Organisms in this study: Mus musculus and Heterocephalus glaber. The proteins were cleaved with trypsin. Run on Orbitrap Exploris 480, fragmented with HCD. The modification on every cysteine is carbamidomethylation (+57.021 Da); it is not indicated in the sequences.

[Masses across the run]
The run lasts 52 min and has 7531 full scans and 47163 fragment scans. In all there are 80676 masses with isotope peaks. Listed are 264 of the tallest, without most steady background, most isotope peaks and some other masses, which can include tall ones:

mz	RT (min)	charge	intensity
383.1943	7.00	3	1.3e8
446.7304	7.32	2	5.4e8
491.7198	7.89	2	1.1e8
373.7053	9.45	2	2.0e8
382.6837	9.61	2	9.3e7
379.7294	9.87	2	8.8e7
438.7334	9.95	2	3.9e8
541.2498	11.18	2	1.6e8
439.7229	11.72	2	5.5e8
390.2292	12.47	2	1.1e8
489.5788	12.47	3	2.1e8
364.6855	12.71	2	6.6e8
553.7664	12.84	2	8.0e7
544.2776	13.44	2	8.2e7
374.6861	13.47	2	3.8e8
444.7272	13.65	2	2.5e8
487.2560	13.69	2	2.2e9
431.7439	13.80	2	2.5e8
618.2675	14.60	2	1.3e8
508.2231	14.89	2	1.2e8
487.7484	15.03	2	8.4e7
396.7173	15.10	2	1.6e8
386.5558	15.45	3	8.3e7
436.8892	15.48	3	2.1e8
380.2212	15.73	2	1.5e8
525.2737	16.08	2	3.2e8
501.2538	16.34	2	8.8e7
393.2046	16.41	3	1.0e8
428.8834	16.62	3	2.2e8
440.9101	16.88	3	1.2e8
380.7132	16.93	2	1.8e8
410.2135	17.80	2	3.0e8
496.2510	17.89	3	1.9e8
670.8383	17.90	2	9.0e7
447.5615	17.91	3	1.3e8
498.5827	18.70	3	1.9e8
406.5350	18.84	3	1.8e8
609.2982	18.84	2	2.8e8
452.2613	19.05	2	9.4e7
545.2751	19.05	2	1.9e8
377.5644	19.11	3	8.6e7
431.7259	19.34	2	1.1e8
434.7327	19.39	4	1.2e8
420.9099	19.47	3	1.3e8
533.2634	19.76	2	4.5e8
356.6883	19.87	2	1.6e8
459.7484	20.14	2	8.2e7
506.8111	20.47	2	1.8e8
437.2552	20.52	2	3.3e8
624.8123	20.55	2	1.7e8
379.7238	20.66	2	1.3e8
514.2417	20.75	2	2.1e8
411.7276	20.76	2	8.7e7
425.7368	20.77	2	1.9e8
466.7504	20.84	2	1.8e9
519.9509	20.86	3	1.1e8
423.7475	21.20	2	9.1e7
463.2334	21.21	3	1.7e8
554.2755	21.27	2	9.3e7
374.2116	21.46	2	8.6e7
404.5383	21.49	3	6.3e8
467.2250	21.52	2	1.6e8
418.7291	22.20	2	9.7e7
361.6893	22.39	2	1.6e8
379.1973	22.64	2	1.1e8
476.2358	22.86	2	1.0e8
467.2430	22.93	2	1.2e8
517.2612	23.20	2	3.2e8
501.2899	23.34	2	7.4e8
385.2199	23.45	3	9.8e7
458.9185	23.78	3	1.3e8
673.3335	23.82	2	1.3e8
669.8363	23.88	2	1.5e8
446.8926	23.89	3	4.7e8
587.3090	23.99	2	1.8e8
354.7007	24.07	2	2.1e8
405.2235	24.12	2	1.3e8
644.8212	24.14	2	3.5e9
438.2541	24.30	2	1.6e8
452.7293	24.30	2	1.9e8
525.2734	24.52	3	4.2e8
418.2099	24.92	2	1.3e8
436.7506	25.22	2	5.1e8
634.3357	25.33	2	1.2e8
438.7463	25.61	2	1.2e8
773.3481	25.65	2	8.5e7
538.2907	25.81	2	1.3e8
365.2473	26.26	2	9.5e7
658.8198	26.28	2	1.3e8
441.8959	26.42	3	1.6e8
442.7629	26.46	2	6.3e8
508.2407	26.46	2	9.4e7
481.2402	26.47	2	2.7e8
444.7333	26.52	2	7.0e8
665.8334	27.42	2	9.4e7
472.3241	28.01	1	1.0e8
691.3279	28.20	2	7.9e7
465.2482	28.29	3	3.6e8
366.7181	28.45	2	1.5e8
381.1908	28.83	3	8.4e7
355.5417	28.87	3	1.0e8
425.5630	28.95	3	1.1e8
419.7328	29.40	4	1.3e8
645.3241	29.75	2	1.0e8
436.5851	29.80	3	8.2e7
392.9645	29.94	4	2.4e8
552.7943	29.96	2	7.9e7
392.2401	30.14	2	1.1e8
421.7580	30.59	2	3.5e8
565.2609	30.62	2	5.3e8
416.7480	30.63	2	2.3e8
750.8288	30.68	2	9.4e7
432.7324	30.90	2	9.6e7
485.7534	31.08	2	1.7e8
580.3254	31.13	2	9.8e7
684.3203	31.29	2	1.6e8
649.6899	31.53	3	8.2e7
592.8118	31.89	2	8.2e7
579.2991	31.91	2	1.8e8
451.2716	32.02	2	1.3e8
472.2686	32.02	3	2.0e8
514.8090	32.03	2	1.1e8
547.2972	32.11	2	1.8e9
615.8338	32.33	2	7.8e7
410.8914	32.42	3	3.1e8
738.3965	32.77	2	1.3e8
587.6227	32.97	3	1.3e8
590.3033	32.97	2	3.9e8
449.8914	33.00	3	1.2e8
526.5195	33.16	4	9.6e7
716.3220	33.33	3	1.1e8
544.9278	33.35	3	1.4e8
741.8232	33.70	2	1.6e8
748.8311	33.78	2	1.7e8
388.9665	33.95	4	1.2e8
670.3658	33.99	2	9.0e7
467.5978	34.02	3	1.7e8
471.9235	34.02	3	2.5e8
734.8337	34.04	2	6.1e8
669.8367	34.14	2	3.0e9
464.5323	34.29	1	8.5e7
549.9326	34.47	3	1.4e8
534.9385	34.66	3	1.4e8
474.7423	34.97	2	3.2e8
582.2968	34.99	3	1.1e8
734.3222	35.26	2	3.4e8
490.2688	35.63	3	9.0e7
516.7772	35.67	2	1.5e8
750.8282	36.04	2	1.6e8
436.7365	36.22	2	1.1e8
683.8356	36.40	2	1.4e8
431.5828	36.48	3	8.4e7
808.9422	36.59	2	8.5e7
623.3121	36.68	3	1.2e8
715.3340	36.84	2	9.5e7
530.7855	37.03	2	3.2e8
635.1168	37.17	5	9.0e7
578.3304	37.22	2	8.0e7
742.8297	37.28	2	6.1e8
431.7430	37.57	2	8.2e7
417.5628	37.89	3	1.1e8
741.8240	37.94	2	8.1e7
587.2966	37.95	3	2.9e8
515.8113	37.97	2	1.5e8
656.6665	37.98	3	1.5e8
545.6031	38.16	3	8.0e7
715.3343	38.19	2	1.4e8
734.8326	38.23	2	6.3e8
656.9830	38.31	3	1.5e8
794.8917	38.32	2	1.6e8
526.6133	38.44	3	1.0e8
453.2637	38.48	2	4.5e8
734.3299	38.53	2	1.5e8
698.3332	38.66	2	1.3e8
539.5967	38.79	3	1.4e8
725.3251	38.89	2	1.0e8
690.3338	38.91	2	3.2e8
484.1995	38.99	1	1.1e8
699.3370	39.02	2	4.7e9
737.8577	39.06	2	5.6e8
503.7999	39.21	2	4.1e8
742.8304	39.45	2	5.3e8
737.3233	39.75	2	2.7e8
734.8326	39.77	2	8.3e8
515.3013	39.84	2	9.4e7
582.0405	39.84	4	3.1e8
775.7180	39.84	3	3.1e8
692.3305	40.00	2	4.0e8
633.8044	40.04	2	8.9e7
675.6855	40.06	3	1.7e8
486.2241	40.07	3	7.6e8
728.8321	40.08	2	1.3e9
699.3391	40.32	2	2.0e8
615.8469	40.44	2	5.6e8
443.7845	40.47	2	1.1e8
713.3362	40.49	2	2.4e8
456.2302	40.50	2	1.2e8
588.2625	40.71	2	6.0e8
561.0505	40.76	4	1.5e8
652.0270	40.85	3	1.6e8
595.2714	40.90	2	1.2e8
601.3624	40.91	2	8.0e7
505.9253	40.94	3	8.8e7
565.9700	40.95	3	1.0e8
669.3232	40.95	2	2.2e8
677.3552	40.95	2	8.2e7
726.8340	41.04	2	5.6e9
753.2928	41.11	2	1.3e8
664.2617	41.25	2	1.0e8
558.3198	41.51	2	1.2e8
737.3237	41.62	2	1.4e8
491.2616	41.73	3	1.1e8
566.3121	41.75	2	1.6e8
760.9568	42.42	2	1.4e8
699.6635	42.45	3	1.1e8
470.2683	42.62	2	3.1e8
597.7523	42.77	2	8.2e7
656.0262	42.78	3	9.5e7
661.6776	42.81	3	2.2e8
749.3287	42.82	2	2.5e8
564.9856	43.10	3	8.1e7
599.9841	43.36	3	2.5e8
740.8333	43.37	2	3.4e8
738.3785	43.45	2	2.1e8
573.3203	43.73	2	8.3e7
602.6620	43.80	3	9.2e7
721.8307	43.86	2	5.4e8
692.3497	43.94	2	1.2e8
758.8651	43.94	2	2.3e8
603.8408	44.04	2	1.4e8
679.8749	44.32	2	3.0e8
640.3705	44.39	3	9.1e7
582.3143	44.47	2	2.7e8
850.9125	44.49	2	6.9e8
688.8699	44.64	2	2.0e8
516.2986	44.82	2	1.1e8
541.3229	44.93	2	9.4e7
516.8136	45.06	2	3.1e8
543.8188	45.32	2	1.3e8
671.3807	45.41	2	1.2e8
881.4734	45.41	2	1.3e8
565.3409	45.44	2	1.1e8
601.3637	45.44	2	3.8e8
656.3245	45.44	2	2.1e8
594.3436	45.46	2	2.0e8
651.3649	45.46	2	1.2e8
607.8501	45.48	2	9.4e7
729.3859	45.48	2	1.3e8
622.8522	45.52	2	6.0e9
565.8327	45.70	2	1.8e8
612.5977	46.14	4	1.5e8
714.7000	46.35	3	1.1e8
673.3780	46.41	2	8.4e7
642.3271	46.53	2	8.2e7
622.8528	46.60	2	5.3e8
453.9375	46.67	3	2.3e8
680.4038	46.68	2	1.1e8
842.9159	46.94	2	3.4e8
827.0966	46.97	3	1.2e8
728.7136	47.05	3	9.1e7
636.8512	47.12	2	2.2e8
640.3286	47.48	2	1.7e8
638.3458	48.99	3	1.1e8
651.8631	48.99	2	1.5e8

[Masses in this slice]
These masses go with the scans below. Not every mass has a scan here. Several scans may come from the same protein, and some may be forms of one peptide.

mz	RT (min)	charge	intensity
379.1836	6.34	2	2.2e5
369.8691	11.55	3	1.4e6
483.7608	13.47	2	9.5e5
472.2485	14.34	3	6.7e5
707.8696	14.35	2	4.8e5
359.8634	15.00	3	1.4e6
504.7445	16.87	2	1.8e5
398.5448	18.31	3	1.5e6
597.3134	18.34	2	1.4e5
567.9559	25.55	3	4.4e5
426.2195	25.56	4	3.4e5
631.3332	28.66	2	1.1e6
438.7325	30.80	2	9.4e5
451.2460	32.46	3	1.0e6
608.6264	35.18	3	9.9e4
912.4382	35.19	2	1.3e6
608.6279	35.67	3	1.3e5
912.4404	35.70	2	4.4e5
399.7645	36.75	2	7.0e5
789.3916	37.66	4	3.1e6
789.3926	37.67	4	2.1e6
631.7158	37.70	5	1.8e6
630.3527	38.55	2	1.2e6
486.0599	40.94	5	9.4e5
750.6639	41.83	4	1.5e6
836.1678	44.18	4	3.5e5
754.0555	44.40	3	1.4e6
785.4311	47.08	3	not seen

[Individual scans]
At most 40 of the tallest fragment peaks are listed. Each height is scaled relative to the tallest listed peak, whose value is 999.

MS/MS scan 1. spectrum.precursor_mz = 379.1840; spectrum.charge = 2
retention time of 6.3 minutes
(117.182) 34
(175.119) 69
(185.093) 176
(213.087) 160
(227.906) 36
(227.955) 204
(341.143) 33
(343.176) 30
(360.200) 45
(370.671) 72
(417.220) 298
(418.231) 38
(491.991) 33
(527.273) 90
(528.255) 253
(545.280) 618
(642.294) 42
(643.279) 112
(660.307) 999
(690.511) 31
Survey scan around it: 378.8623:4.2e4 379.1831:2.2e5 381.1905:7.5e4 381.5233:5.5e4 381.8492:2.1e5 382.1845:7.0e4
Match: unidentified

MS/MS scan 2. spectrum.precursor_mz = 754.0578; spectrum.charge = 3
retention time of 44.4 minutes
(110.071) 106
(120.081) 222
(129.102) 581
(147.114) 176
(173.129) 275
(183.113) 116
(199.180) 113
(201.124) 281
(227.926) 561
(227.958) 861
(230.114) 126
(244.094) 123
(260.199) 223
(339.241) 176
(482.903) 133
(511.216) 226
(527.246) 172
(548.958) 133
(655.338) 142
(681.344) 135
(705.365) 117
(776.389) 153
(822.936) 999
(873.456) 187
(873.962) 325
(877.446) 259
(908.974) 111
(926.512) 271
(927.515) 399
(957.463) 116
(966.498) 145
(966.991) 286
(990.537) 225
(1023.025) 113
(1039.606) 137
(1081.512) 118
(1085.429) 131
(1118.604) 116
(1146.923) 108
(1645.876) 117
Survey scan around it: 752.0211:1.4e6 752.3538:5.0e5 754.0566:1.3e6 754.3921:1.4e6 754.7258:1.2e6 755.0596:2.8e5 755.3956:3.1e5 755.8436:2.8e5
Match: VTQDATPGSGLDKITAGLCDLK
Assignment confidence: 99%
Protein: Hydroxymethylglutaryl-CoA synthase (HMGCS1, G5BCR6, Heterocephalus glaber)
Fragment ions: 129.102 = y1-H2O | 147.114 = y1 | 173.129 = a2 | 183.113 = b2-H2O | 201.124 = b2 | 230.114 = internal-TAG | 260.199 = y2 | 527.246 = internal-PGSGLD | 705.365 = y6 | 776.389 = y7 | 822.936 = y16^2 | 873.456 = y17^2 | 873.962 = y17^2+i | 877.446 = y8 | 908.974 = y18^2 | 966.498 = y19^2 | 966.991 = y19^2+i | 990.537 = y9 | 1118.604 = y10

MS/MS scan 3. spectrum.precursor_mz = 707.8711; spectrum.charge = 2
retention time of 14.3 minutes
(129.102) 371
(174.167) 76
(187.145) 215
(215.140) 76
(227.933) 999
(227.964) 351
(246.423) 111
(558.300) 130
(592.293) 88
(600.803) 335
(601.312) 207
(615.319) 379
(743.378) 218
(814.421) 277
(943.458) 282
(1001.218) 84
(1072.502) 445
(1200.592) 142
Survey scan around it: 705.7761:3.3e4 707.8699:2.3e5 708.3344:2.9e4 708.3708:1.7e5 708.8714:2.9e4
Match: TLKEEAQGPGAASR
Assignment confidence: 99%
Protein: Sarcosine dehydrogenase, mitochondrial (SARDH, A0A0P6JXI3, Heterocephalus glaber)
Fragment ions: 187.145 = a2 | 215.140 = b2 | 558.300 = y6 | 592.293 = y12-NH3^2 | 600.803 = y12^2 | 601.312 = b5 | 615.319 = y7 | 743.378 = y8 | 814.421 = y9 | 943.458 = y10 | 1072.502 = y11 | 1200.592 = y12

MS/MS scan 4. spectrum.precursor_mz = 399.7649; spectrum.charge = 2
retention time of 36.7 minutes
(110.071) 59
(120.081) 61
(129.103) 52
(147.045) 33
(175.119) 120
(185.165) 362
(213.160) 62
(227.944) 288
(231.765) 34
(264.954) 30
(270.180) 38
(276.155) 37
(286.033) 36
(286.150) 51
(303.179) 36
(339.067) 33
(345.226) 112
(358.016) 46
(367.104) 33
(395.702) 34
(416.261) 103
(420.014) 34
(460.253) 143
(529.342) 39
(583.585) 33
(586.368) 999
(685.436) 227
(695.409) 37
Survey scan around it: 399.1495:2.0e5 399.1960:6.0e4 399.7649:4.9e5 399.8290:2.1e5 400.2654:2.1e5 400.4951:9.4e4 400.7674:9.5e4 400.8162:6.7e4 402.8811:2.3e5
Match: LVGLLQR
Assignment confidence: 99%
Protein: Phospholysine phosphohistidine inorganic pyrophosphate phosphatase (LHPP, G5BZ30, Heterocephalus glaber)
Fragment ions: 175.119 = y1 | 185.165 = a2 | 213.160 = b2 | 270.180 = b3 | 286.150 = y2-NH3 | 303.179 = y2 | 416.261 = y3 | 529.342 = y4 | 586.368 = y5 | 685.436 = y6

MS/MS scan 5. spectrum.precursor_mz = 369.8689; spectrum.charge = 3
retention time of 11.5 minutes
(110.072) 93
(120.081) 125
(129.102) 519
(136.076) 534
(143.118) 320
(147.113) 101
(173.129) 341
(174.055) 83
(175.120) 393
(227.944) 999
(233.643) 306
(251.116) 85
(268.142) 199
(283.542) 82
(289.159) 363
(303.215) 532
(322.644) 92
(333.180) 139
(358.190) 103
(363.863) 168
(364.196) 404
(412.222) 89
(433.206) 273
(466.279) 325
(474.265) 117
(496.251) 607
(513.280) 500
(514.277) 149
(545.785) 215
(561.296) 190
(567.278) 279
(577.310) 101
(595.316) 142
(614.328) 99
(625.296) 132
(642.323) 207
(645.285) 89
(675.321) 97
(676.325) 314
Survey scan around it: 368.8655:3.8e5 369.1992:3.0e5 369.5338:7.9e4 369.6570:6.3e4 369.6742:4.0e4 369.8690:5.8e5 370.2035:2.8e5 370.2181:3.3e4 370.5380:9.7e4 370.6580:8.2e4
Match: QRLDEYKR
Assignment confidence: 99%
Protein: Sarcosine dehydrogenase, mitochondrial (SARDH, A0A0P6JXI3, Heterocephalus glaber)
Fragment ions: 136.076 = imm(Y) | 175.120 = y1 | 233.643 = y3^2 | 268.142 = b2-NH3 | 289.159 = y4-H2O^2 | 303.215 = y2 | 363.863 = prec-H2O^3 | 364.196 = prec-NH3^3 | 412.222 = y6^2 | 466.279 = y3 | 496.251 = b4-NH3 | 513.280 = b4 | 577.310 = y4-H2O | 614.328 = a5 | 625.296 = b5-NH3 | 642.323 = b5

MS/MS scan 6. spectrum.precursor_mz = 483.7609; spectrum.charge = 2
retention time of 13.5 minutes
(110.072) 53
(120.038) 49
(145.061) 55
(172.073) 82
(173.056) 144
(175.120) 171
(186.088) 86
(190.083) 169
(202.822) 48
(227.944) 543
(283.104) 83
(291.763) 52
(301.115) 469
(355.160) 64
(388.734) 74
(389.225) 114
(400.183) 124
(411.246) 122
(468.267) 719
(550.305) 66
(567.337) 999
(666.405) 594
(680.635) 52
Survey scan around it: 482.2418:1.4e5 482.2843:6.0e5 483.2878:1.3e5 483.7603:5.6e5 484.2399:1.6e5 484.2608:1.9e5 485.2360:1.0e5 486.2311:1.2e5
Match: DGQVVGHVR
Assignment confidence: 99%
Protein: Sarcosine dehydrogenase, mitochondrial (SARDH, A0A0P6JXI3, Heterocephalus glaber)
Fragment ions: 110.072 = imm(H) | 145.061 = a2 | 173.056 = b2 | 175.120 = y1 | 186.088 = internal-GQ | 283.104 = b3-H2O | 301.115 = b3 | 389.225 = y7-NH3^2 | 400.183 = b4 | 411.246 = y3 | 468.267 = y4 | 550.305 = y5-NH3 | 567.337 = y5 | 666.405 = y6

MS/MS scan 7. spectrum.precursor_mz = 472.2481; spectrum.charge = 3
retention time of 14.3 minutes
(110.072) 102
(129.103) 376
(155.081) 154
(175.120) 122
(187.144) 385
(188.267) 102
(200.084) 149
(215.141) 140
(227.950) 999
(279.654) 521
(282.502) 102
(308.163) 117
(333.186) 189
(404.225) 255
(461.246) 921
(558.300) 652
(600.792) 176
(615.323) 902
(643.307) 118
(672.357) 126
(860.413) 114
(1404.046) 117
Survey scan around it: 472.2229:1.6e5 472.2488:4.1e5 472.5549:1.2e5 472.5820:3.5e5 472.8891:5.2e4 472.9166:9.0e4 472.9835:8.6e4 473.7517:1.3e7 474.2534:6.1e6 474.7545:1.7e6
The same neutral mass as scan 3, at another charge and at about the same time. Recurring here: scan 3's b2, y6, y7 and y12^2.
Match: TLKEEAQGPGAASR
Assignment confidence: 99%
Protein: Sarcosine dehydrogenase, mitochondrial (SARDH, A0A0P6JXI3, Heterocephalus glaber)
Fragment ions: 155.081 = internal-GP | 175.120 = y1 | 187.144 = a2 | 215.141 = b2 | 279.654 = y6^2 | 308.163 = y7^2 | 333.186 = y3 | 404.225 = y4 | 461.246 = y5 | 558.300 = y6 | 600.792 = y12^2 | 615.323 = y7 | 672.357 = b6

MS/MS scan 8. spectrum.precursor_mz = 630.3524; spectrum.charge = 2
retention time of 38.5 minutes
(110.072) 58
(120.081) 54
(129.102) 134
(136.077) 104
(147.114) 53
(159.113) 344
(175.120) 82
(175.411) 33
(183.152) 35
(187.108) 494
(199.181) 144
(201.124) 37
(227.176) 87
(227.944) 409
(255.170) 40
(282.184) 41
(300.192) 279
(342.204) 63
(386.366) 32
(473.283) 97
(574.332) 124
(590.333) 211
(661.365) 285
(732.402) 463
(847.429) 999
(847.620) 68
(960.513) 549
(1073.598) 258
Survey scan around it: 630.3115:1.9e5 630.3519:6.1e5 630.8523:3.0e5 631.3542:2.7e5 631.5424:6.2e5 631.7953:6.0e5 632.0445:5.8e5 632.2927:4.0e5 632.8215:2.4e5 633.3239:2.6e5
Match: SVLLDASTGQLR
Assignment confidence: 99%
Protein: Phospholipase B-like (Plbd2, A0AAX6QUV1, Heterocephalus glaber)
Fragment ions: 159.113 = a2 | 175.120 = y1 | 187.108 = b2 | 199.181 = internal-LL-CO | 227.176 = internal-LL | 282.184 = b3-H2O | 300.192 = b3 | 342.204 = internal-LLD | 473.283 = y4 | 574.332 = y5 | 661.365 = y6 | 732.402 = y7 | 847.429 = y8 | 960.513 = y9 | 1073.598 = y10

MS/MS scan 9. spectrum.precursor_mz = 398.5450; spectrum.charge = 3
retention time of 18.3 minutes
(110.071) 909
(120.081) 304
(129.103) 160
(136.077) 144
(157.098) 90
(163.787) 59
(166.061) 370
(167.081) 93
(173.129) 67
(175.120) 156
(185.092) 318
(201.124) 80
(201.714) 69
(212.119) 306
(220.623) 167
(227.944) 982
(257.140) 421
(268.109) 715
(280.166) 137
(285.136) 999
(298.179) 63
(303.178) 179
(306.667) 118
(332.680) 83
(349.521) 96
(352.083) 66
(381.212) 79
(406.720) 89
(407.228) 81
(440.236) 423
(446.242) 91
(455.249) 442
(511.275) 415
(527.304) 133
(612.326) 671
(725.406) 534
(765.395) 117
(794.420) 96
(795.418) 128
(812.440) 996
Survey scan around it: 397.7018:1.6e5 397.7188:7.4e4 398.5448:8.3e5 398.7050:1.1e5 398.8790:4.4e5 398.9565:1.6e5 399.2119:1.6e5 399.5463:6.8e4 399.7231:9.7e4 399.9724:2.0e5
Match: FHPSLTAHQR
Assignment confidence: 99%
Protein: Sarcosine dehydrogenase, mitochondrial (SARDH, A0A0P6JXI3, Heterocephalus glaber)
Fragment ions: 110.071 = imm(H) | 120.081 = imm(F) | 157.098 = internal-PS-CO | 167.081 = internal-PS-H2O | 173.129 = internal-SL-CO | 175.120 = y1 | 185.092 = internal-PS | 201.124 = internal-SL | 220.623 = y3^2 | 257.140 = a2 | 280.166 = internal-PSL-H2O | 285.136 = b2 | 298.179 = internal-PSL | 303.178 = y2 | 306.667 = y5^2 | 349.521 = y9^3 | 406.720 = y7^2 | 440.236 = y3 | 446.242 = y8-H2O^2 | 455.249 = y8^2 | 511.275 = y4 | 612.326 = y5 | 725.406 = y6 | 794.420 = y7-H2O | 795.418 = y7-NH3 | 812.440 = y7

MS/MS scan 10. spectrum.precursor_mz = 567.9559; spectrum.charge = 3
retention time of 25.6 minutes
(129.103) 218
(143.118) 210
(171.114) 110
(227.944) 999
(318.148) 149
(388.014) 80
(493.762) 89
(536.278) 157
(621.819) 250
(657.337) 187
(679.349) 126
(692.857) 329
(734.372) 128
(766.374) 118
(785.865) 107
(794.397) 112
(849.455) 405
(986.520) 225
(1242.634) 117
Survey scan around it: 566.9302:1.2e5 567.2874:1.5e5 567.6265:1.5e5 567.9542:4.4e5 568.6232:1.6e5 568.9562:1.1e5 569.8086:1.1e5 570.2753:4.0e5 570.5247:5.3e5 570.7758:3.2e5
Match: AVM(ox)AAGAQHGLVNAGYR
Assignment confidence: 90%
Protein: Sarcosine dehydrogenase, mitochondrial (SARDH, A0A0P6JXI3, Heterocephalus glaber)
Fragment ions: 143.118 = a2 | 171.114 = b2 | 318.148 = b3 | 493.762 = y9^2 | 621.819 = y12^2 | 657.337 = y13^2 | 679.349 = y6 | 692.857 = y14^2 | 734.372 = y15-CH4SO^2 | 766.374 = y15^2 | 849.455 = y8 | 986.520 = y9 | 1242.634 = y12

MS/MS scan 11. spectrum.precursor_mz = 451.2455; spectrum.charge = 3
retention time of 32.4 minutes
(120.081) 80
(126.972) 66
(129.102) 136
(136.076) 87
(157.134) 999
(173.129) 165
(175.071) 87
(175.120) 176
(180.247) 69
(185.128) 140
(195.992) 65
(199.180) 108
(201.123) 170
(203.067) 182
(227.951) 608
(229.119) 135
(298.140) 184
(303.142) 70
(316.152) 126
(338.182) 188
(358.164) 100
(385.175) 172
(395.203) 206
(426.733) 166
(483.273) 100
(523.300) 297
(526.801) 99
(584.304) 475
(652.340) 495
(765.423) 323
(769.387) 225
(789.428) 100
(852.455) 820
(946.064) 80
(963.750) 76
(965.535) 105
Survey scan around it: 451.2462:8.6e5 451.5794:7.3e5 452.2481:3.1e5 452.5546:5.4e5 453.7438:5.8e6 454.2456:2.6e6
Match: AIDSLSIEKGYR
Assignment confidence: 99%
Protein: Sarcosine dehydrogenase, mitochondrial (SARDH, A0A0P6JXI3, Heterocephalus glaber)
Fragment ions: 136.076 = imm(Y) | 157.134 = a2 | 173.129 = internal-SL-CO | 175.071 = internal-DS-CO | 175.120 = y1 | 185.128 = b2 | 201.123 = internal-SL | 203.067 = internal-DS | 229.119 = internal-ID | 298.140 = internal-IDS-H2O | 316.152 = internal-IDS | 338.182 = y2 | 395.203 = y3 | 426.733 = y7^2 | 483.273 = y8^2 | 523.300 = y4 | 584.304 = y10^2 | 652.340 = y5 | 765.423 = y6 | 852.455 = y7 | 965.535 = y8

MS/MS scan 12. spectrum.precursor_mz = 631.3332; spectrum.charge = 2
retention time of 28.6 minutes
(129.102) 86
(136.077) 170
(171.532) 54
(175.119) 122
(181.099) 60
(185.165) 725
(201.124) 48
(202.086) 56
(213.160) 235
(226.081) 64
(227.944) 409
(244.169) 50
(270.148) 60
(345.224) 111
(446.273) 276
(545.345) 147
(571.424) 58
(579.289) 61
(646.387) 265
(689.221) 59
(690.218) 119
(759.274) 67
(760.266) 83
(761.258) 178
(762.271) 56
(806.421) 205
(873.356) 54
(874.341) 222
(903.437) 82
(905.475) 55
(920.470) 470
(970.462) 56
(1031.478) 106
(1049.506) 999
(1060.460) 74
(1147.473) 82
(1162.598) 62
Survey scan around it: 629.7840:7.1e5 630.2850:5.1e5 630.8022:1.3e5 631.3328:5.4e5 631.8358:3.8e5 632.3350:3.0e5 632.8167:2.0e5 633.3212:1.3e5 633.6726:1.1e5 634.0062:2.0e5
Match: VIENCTVTGIR
Assignment confidence: 99%
Protein: Sarcosine dehydrogenase, mitochondrial (SARDH, A0A0P6JXI3, Heterocephalus glaber)
Fragment ions: 175.119 = y1 | 185.165 = a2 | 201.124 = internal-TV | 213.160 = b2 | 345.224 = y3 | 446.273 = y4 | 545.345 = y5 | 646.387 = y6 | 806.421 = y7 | 903.437 = y8-NH3 | 920.470 = y8 | 1031.478 = y9-H2O | 1049.506 = y9 | 1162.598 = y10

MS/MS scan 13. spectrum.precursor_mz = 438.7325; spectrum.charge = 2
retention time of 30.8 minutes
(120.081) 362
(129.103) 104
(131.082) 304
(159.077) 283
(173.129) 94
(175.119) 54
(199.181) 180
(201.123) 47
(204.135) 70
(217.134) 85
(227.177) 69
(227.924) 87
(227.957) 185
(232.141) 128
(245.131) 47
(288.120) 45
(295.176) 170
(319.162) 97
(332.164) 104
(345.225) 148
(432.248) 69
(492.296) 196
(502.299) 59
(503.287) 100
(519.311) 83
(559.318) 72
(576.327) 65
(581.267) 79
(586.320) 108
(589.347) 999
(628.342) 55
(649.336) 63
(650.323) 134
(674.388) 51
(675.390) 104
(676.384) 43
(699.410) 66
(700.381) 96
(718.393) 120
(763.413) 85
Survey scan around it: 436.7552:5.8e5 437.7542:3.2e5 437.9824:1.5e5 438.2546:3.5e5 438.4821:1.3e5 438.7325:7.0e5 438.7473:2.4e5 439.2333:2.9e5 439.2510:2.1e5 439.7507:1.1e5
Match: SAEPFLGR
Assignment confidence: 99%
Protein: Sarcosine dehydrogenase, mitochondrial (SARDH, A0A0P6JXI3, Heterocephalus glaber)
Fragment ions: 120.081 = imm(F) | 131.082 = a2 | 159.077 = b2 | 175.119 = y1 | 217.134 = internal-PF-CO | 232.141 = y2 | 245.131 = internal-PF | 288.120 = b3 | 295.176 = y5^2 | 345.225 = y3 | 492.296 = y4 | 589.347 = y5 | 700.381 = y6-H2O | 718.393 = y6

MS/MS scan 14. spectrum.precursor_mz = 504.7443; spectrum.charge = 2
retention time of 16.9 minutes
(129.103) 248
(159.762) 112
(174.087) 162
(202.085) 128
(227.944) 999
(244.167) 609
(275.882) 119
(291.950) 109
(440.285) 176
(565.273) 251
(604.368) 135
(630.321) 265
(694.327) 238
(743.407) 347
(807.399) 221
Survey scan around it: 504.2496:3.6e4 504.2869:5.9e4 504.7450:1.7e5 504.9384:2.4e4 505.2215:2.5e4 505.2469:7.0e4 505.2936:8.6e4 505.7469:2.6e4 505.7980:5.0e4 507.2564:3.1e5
Match: NSLESM(ox)GVR
Assignment confidence: 90%
Protein: Proteasome adapter and scaffold protein ECM29 (Ecpas, Q6PDI5, Mus musculus)
Fragment ions: 174.087 = a2 | 202.085 = b2 | 565.273 = y5 | 630.321 = y6-CH4SO | 694.327 = y6 | 743.407 = y7-CH4SO | 807.399 = y7

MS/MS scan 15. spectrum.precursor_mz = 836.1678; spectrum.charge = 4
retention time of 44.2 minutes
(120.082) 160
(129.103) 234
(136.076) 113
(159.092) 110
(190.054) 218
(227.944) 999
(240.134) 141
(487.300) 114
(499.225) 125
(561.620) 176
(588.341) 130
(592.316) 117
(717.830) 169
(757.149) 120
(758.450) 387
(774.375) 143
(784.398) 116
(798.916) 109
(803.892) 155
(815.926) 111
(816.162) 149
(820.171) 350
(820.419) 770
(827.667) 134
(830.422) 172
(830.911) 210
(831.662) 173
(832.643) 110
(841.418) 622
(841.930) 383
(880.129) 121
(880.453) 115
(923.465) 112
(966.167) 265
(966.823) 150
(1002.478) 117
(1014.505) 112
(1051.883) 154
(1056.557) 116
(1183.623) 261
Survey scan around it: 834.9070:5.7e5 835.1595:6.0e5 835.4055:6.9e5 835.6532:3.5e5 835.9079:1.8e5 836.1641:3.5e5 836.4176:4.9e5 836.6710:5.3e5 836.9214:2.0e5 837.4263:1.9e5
Match: (ac)-M(ox)EKEEETTRELLLPSWQGSGSHGLTIAQR
Assignment confidence: 90%
Protein: Neuroblast differentiation-associated protein AHNAK isoform X1 (Ahnak, A0AAX6SEY2, Heterocephalus glaber)
Fragment ions: 159.092 = imm(W) | 190.054 = b1 | 487.300 = y4 | 588.341 = y5 | 592.316 = y12^2 | 717.830 = b11^2 | 758.450 = y7 | 774.375 = b12^2 | 784.398 = y15-NH3^2 | 820.171 = prec-CH4SO^4 | 820.419 = prec-CH4SO^4+i | 830.911 = b13^2 | 831.662 = prec-H2O^4 | 841.418 = y16^2 | 1183.623 = y12

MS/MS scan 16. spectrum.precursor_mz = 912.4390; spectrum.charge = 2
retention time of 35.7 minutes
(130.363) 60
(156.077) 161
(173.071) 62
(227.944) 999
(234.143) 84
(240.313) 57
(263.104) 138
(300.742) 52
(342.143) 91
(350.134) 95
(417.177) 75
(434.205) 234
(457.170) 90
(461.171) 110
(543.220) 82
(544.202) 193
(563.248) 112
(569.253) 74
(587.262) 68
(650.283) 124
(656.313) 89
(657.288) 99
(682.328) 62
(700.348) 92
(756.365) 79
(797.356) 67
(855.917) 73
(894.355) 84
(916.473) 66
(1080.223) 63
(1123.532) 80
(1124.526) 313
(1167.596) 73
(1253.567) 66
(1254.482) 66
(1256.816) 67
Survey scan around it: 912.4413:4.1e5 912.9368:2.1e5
Match: LPTTGTEPEAAVISN(deam)GEH
Assignment confidence: 90%
Protein: Hydroxymethylglutaryl-CoA synthase (HMGCS1, G5BCR6, Heterocephalus glaber)
Fragment ions: 156.077 = y1 | 342.143 = y3 | 457.170 = y4 | 544.202 = y5 | 657.288 = y6 | 700.348 = b7 | 1124.526 = y11 | 1167.596 = b12 | 1253.567 = y12

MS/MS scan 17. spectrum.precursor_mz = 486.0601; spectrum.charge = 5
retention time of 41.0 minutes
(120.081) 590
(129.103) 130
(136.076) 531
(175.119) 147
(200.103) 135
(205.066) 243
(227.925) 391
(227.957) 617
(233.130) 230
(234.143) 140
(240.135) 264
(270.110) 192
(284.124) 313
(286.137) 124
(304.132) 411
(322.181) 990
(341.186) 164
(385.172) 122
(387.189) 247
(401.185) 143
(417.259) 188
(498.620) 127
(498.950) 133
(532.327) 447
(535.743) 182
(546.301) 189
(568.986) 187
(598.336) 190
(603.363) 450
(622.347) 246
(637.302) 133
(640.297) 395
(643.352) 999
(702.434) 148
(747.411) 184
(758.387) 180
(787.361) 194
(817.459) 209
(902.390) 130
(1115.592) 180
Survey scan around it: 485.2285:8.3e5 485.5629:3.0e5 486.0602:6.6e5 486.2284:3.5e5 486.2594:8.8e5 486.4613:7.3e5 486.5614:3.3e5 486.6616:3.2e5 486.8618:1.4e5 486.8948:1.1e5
Match: M(ox)GVPYAAQVHLKPLFDPENKR
Assignment confidence: 99%
Protein: Sarcosine dehydrogenase, mitochondrial (SARDH, A0A0P6JXI3, Heterocephalus glaber)
Fragment ions: 120.081 = imm(F) | 136.076 = imm(Y) | 175.119 = y1 | 200.103 = internal-AQ | 205.066 = b2 | 240.135 = b3-CH4SO | 304.132 = b3 | 322.181 = y5^2 | 401.185 = b4 | 417.259 = y3 | 498.620 = y12^3 | 498.950 = y12^3+i | 546.301 = y4 | 622.347 = y10^2 | 643.352 = y5 | 747.411 = y12^2 | 758.387 = y6 | 1115.592 = y9

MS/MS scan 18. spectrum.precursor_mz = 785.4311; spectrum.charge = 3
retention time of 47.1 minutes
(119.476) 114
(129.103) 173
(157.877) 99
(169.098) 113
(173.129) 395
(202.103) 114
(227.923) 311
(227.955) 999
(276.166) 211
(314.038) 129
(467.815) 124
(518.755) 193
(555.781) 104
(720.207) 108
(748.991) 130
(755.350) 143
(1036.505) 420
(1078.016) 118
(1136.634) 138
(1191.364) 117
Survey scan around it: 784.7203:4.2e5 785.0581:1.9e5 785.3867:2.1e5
Match: no confident match

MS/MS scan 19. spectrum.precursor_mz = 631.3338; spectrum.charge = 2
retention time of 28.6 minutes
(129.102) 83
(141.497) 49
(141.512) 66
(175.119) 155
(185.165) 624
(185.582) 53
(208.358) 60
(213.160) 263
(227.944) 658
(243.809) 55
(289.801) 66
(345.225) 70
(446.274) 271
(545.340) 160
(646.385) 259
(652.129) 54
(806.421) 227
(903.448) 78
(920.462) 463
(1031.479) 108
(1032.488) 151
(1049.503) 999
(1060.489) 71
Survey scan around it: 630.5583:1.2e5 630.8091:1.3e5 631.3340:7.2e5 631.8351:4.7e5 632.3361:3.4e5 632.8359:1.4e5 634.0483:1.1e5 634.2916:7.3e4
The same precursor as scan 12 and at about the same time. The peaks in common include scan 12's y1, y3, y4, y5, y6, y7, y8 and y9.
Match: VIENCTVTGIR
Assignment confidence: 99%
Protein: Sarcosine dehydrogenase, mitochondrial (SARDH, A0A0P6JXI3, Heterocephalus glaber)
Fragment ions: 175.119 = y1 | 185.165 = a2 | 213.160 = b2 | 345.225 = y3 | 446.274 = y4 | 545.340 = y5 | 646.385 = y6 | 806.421 = y7 | 920.462 = y8 | 1032.488 = y9-NH3 | 1049.503 = y9

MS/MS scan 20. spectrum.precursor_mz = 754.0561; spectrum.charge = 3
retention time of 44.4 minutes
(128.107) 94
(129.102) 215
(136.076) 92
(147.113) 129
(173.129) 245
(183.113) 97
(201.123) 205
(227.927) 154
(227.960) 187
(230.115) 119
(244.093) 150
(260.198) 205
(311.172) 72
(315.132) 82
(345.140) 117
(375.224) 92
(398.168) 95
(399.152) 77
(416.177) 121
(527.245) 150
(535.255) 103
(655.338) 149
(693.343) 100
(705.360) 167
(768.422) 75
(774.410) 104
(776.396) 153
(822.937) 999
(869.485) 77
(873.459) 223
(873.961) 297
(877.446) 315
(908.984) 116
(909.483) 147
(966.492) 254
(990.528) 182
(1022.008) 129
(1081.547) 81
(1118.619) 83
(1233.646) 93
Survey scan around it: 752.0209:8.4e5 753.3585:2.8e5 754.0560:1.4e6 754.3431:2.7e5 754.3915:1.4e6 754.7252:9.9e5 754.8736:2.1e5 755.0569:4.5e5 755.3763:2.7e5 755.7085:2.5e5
The same precursor as scan 2 and at about the same time. The peaks in common include that scan's y7, y8, y9, y10, y16^2, y17^2, y18^2 and y19^2.
Match: VTQDATPGSGLDKITAGLCDLK
Assignment confidence: 99%
Protein: Hydroxymethylglutaryl-CoA synthase (HMGCS1, G5BCR6, Heterocephalus glaber)
Fragment ions: 129.102 = y1-H2O | 147.113 = y1 | 173.129 = a2 | 183.113 = b2-H2O | 201.123 = b2 | 230.115 = internal-TQ | 244.093 = internal-QD | 260.198 = y2 | 311.172 = b3-H2O | 315.132 = internal-QDA | 345.140 = internal-TQD | 375.224 = y3 | 416.177 = internal-TQDA | 527.245 = internal-PGSGLD | 535.255 = y4 | 705.360 = y6 | 774.410 = y15^2 | 776.396 = y7 | 822.937 = y16^2 | 873.459 = y17^2 | 873.961 = y17^2+i | 877.446 = y8 | 908.984 = y18^2 | 909.483 = y18^2+i | 966.492 = y19^2 | 990.528 = y9 | 1022.008 = y20-NH3^2 | 1118.619 = y10 | 1233.646 = y11

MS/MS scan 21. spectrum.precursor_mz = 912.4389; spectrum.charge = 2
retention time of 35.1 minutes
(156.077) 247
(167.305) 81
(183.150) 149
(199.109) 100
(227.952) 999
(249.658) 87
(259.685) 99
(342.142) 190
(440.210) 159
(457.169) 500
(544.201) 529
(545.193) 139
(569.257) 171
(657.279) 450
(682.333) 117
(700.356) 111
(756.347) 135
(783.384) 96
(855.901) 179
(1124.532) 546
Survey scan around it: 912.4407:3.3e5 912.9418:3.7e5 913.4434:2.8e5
The same precursor as scan 16. Shared peaks include scan 16's b7, y1, y3, y4, y5, y6 and y11.
Match: LPTTGTEPEAAVISN(deam)GEH
Assignment confidence: 90%
Protein: Hydroxymethylglutaryl-CoA synthase (HMGCS1, G5BCR6, Heterocephalus glaber)
Fragment ions: 156.077 = y1 | 183.150 = a2 | 199.109 = internal-PT | 342.142 = y3 | 457.169 = y4 | 544.201 = y5 | 657.279 = y6 | 682.333 = b7-H2O | 700.356 = b7 | 756.347 = y7 | 855.901 = y17^2 | 1124.532 = y11

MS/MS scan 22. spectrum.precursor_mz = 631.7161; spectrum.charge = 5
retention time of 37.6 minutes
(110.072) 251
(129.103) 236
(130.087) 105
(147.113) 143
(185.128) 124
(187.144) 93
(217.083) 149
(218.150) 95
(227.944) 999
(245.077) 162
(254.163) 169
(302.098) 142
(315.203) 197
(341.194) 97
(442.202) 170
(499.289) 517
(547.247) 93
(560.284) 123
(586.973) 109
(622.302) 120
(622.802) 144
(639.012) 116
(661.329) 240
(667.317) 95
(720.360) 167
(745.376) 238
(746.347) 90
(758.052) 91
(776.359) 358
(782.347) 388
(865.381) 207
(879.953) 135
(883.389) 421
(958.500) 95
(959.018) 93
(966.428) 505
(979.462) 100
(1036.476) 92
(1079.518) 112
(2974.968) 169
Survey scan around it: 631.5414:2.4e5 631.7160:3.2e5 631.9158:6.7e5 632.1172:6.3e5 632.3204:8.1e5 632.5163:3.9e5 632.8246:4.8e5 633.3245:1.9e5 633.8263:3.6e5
Match: RPSPNDDTLDEGVGLVHSNTATEHIPSPAK
Assignment confidence: 90%
Protein: Hydroxymethylglutaryl-CoA synthase (HMGCS1, G5BCR6, Heterocephalus glaber)
Fragment ions: 110.072 = imm(H) | 129.103 = y1-H2O | 130.087 = y1-NH3 | 147.113 = y1 | 217.083 = internal-DT | 218.150 = y2 | 245.077 = internal-DE | 254.163 = b2 | 302.098 = internal-DEG | 315.203 = y3 | 341.194 = b3 | 442.202 = b8^2 | 499.289 = y5 | 547.247 = b10-H2O^2 | 586.973 = y17^3 | 639.012 = y19^3 | 667.317 = b6 | 720.360 = y21^3 | 745.376 = y14^2 | 758.052 = y22^3 | 782.347 = b7 | 865.381 = b8-H2O | 879.953 = y17^2 | 883.389 = b8 | 979.462 = b9-NH3 | 1079.518 = b21-H2O^2

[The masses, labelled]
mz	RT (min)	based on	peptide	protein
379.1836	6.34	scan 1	unknown	-
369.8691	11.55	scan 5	QRLDEYKR	SARDH
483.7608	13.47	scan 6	DGQVVGHVR	SARDH
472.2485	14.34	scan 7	TLKEEAQGPGAASR	SARDH
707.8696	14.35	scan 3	TLKEEAQGPGAASR	SARDH
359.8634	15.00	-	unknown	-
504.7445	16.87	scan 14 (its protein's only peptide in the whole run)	NSLESM(ox)GVR	Ecpas (rests on one peptide)
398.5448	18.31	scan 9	FHPSLTAHQR	SARDH
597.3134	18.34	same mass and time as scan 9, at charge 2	FHPSLTAHQR	SARDH
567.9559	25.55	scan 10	AVM(ox)AAGAQHGLVNAGYR	SARDH
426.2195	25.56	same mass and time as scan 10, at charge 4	AVM(ox)AAGAQHGLVNAGYR	SARDH
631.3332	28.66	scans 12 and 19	VIENCTVTGIR	SARDH
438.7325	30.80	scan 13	SAEPFLGR	SARDH
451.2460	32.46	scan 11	AIDSLSIEKGYR	SARDH
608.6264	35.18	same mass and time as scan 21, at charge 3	LPTTGTEPEAAVISN(deam)GEH	HMGCS1
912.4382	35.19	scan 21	LPTTGTEPEAAVISN(deam)GEH	HMGCS1
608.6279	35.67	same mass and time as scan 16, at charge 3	LPTTGTEPEAAVISN(deam)GEH	HMGCS1
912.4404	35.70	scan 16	LPTTGTEPEAAVISN(deam)GEH	HMGCS1
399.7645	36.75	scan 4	LVGLLQR	LHPP
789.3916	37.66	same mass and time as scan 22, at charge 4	RPSPNDDTLDEGVGLVHSNTATEHIPSPAK	HMGCS1
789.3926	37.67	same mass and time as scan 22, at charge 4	RPSPNDDTLDEGVGLVHSNTATEHIPSPAK	HMGCS1
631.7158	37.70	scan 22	RPSPNDDTLDEGVGLVHSNTATEHIPSPAK	HMGCS1
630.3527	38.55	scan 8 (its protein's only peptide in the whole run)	SVLLDASTGQLR	Plbd2 (rests on one peptide)
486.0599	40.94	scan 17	M(ox)GVPYAAQVHLKPLFDPENKR	SARDH
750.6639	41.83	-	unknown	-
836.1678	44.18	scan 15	(ac)-M(ox)EKEEETTRELLLPSWQGSGSHGLTIAQR	Ahnak
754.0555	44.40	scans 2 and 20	VTQDATPGSGLDKITAGLCDLK	HMGCS1
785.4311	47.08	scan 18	unknown	-

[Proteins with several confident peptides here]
- Scans 2, 16, 20, 21 and 22: 3 peptides of Hydroxymethylglutaryl-CoA synthase (HMGCS1, G5BCR6, Heterocephalus glaber). These scans cover residues 388-409, 469-498 and 503-520 of its 520 residues.
- Scans 3, 5, 6, 7, 9, 10, 11, 12, 13, 17 and 19: 9 peptides of Sarcosine dehydrogenase, mitochondrial (SARDH, A0A0P6JXI3, Heterocephalus glaber). These scans cover residues 45-58, 161-168, 232-242, 446-455, 751-779, 804-811, 846-854 and 894-914 of its 919 residues.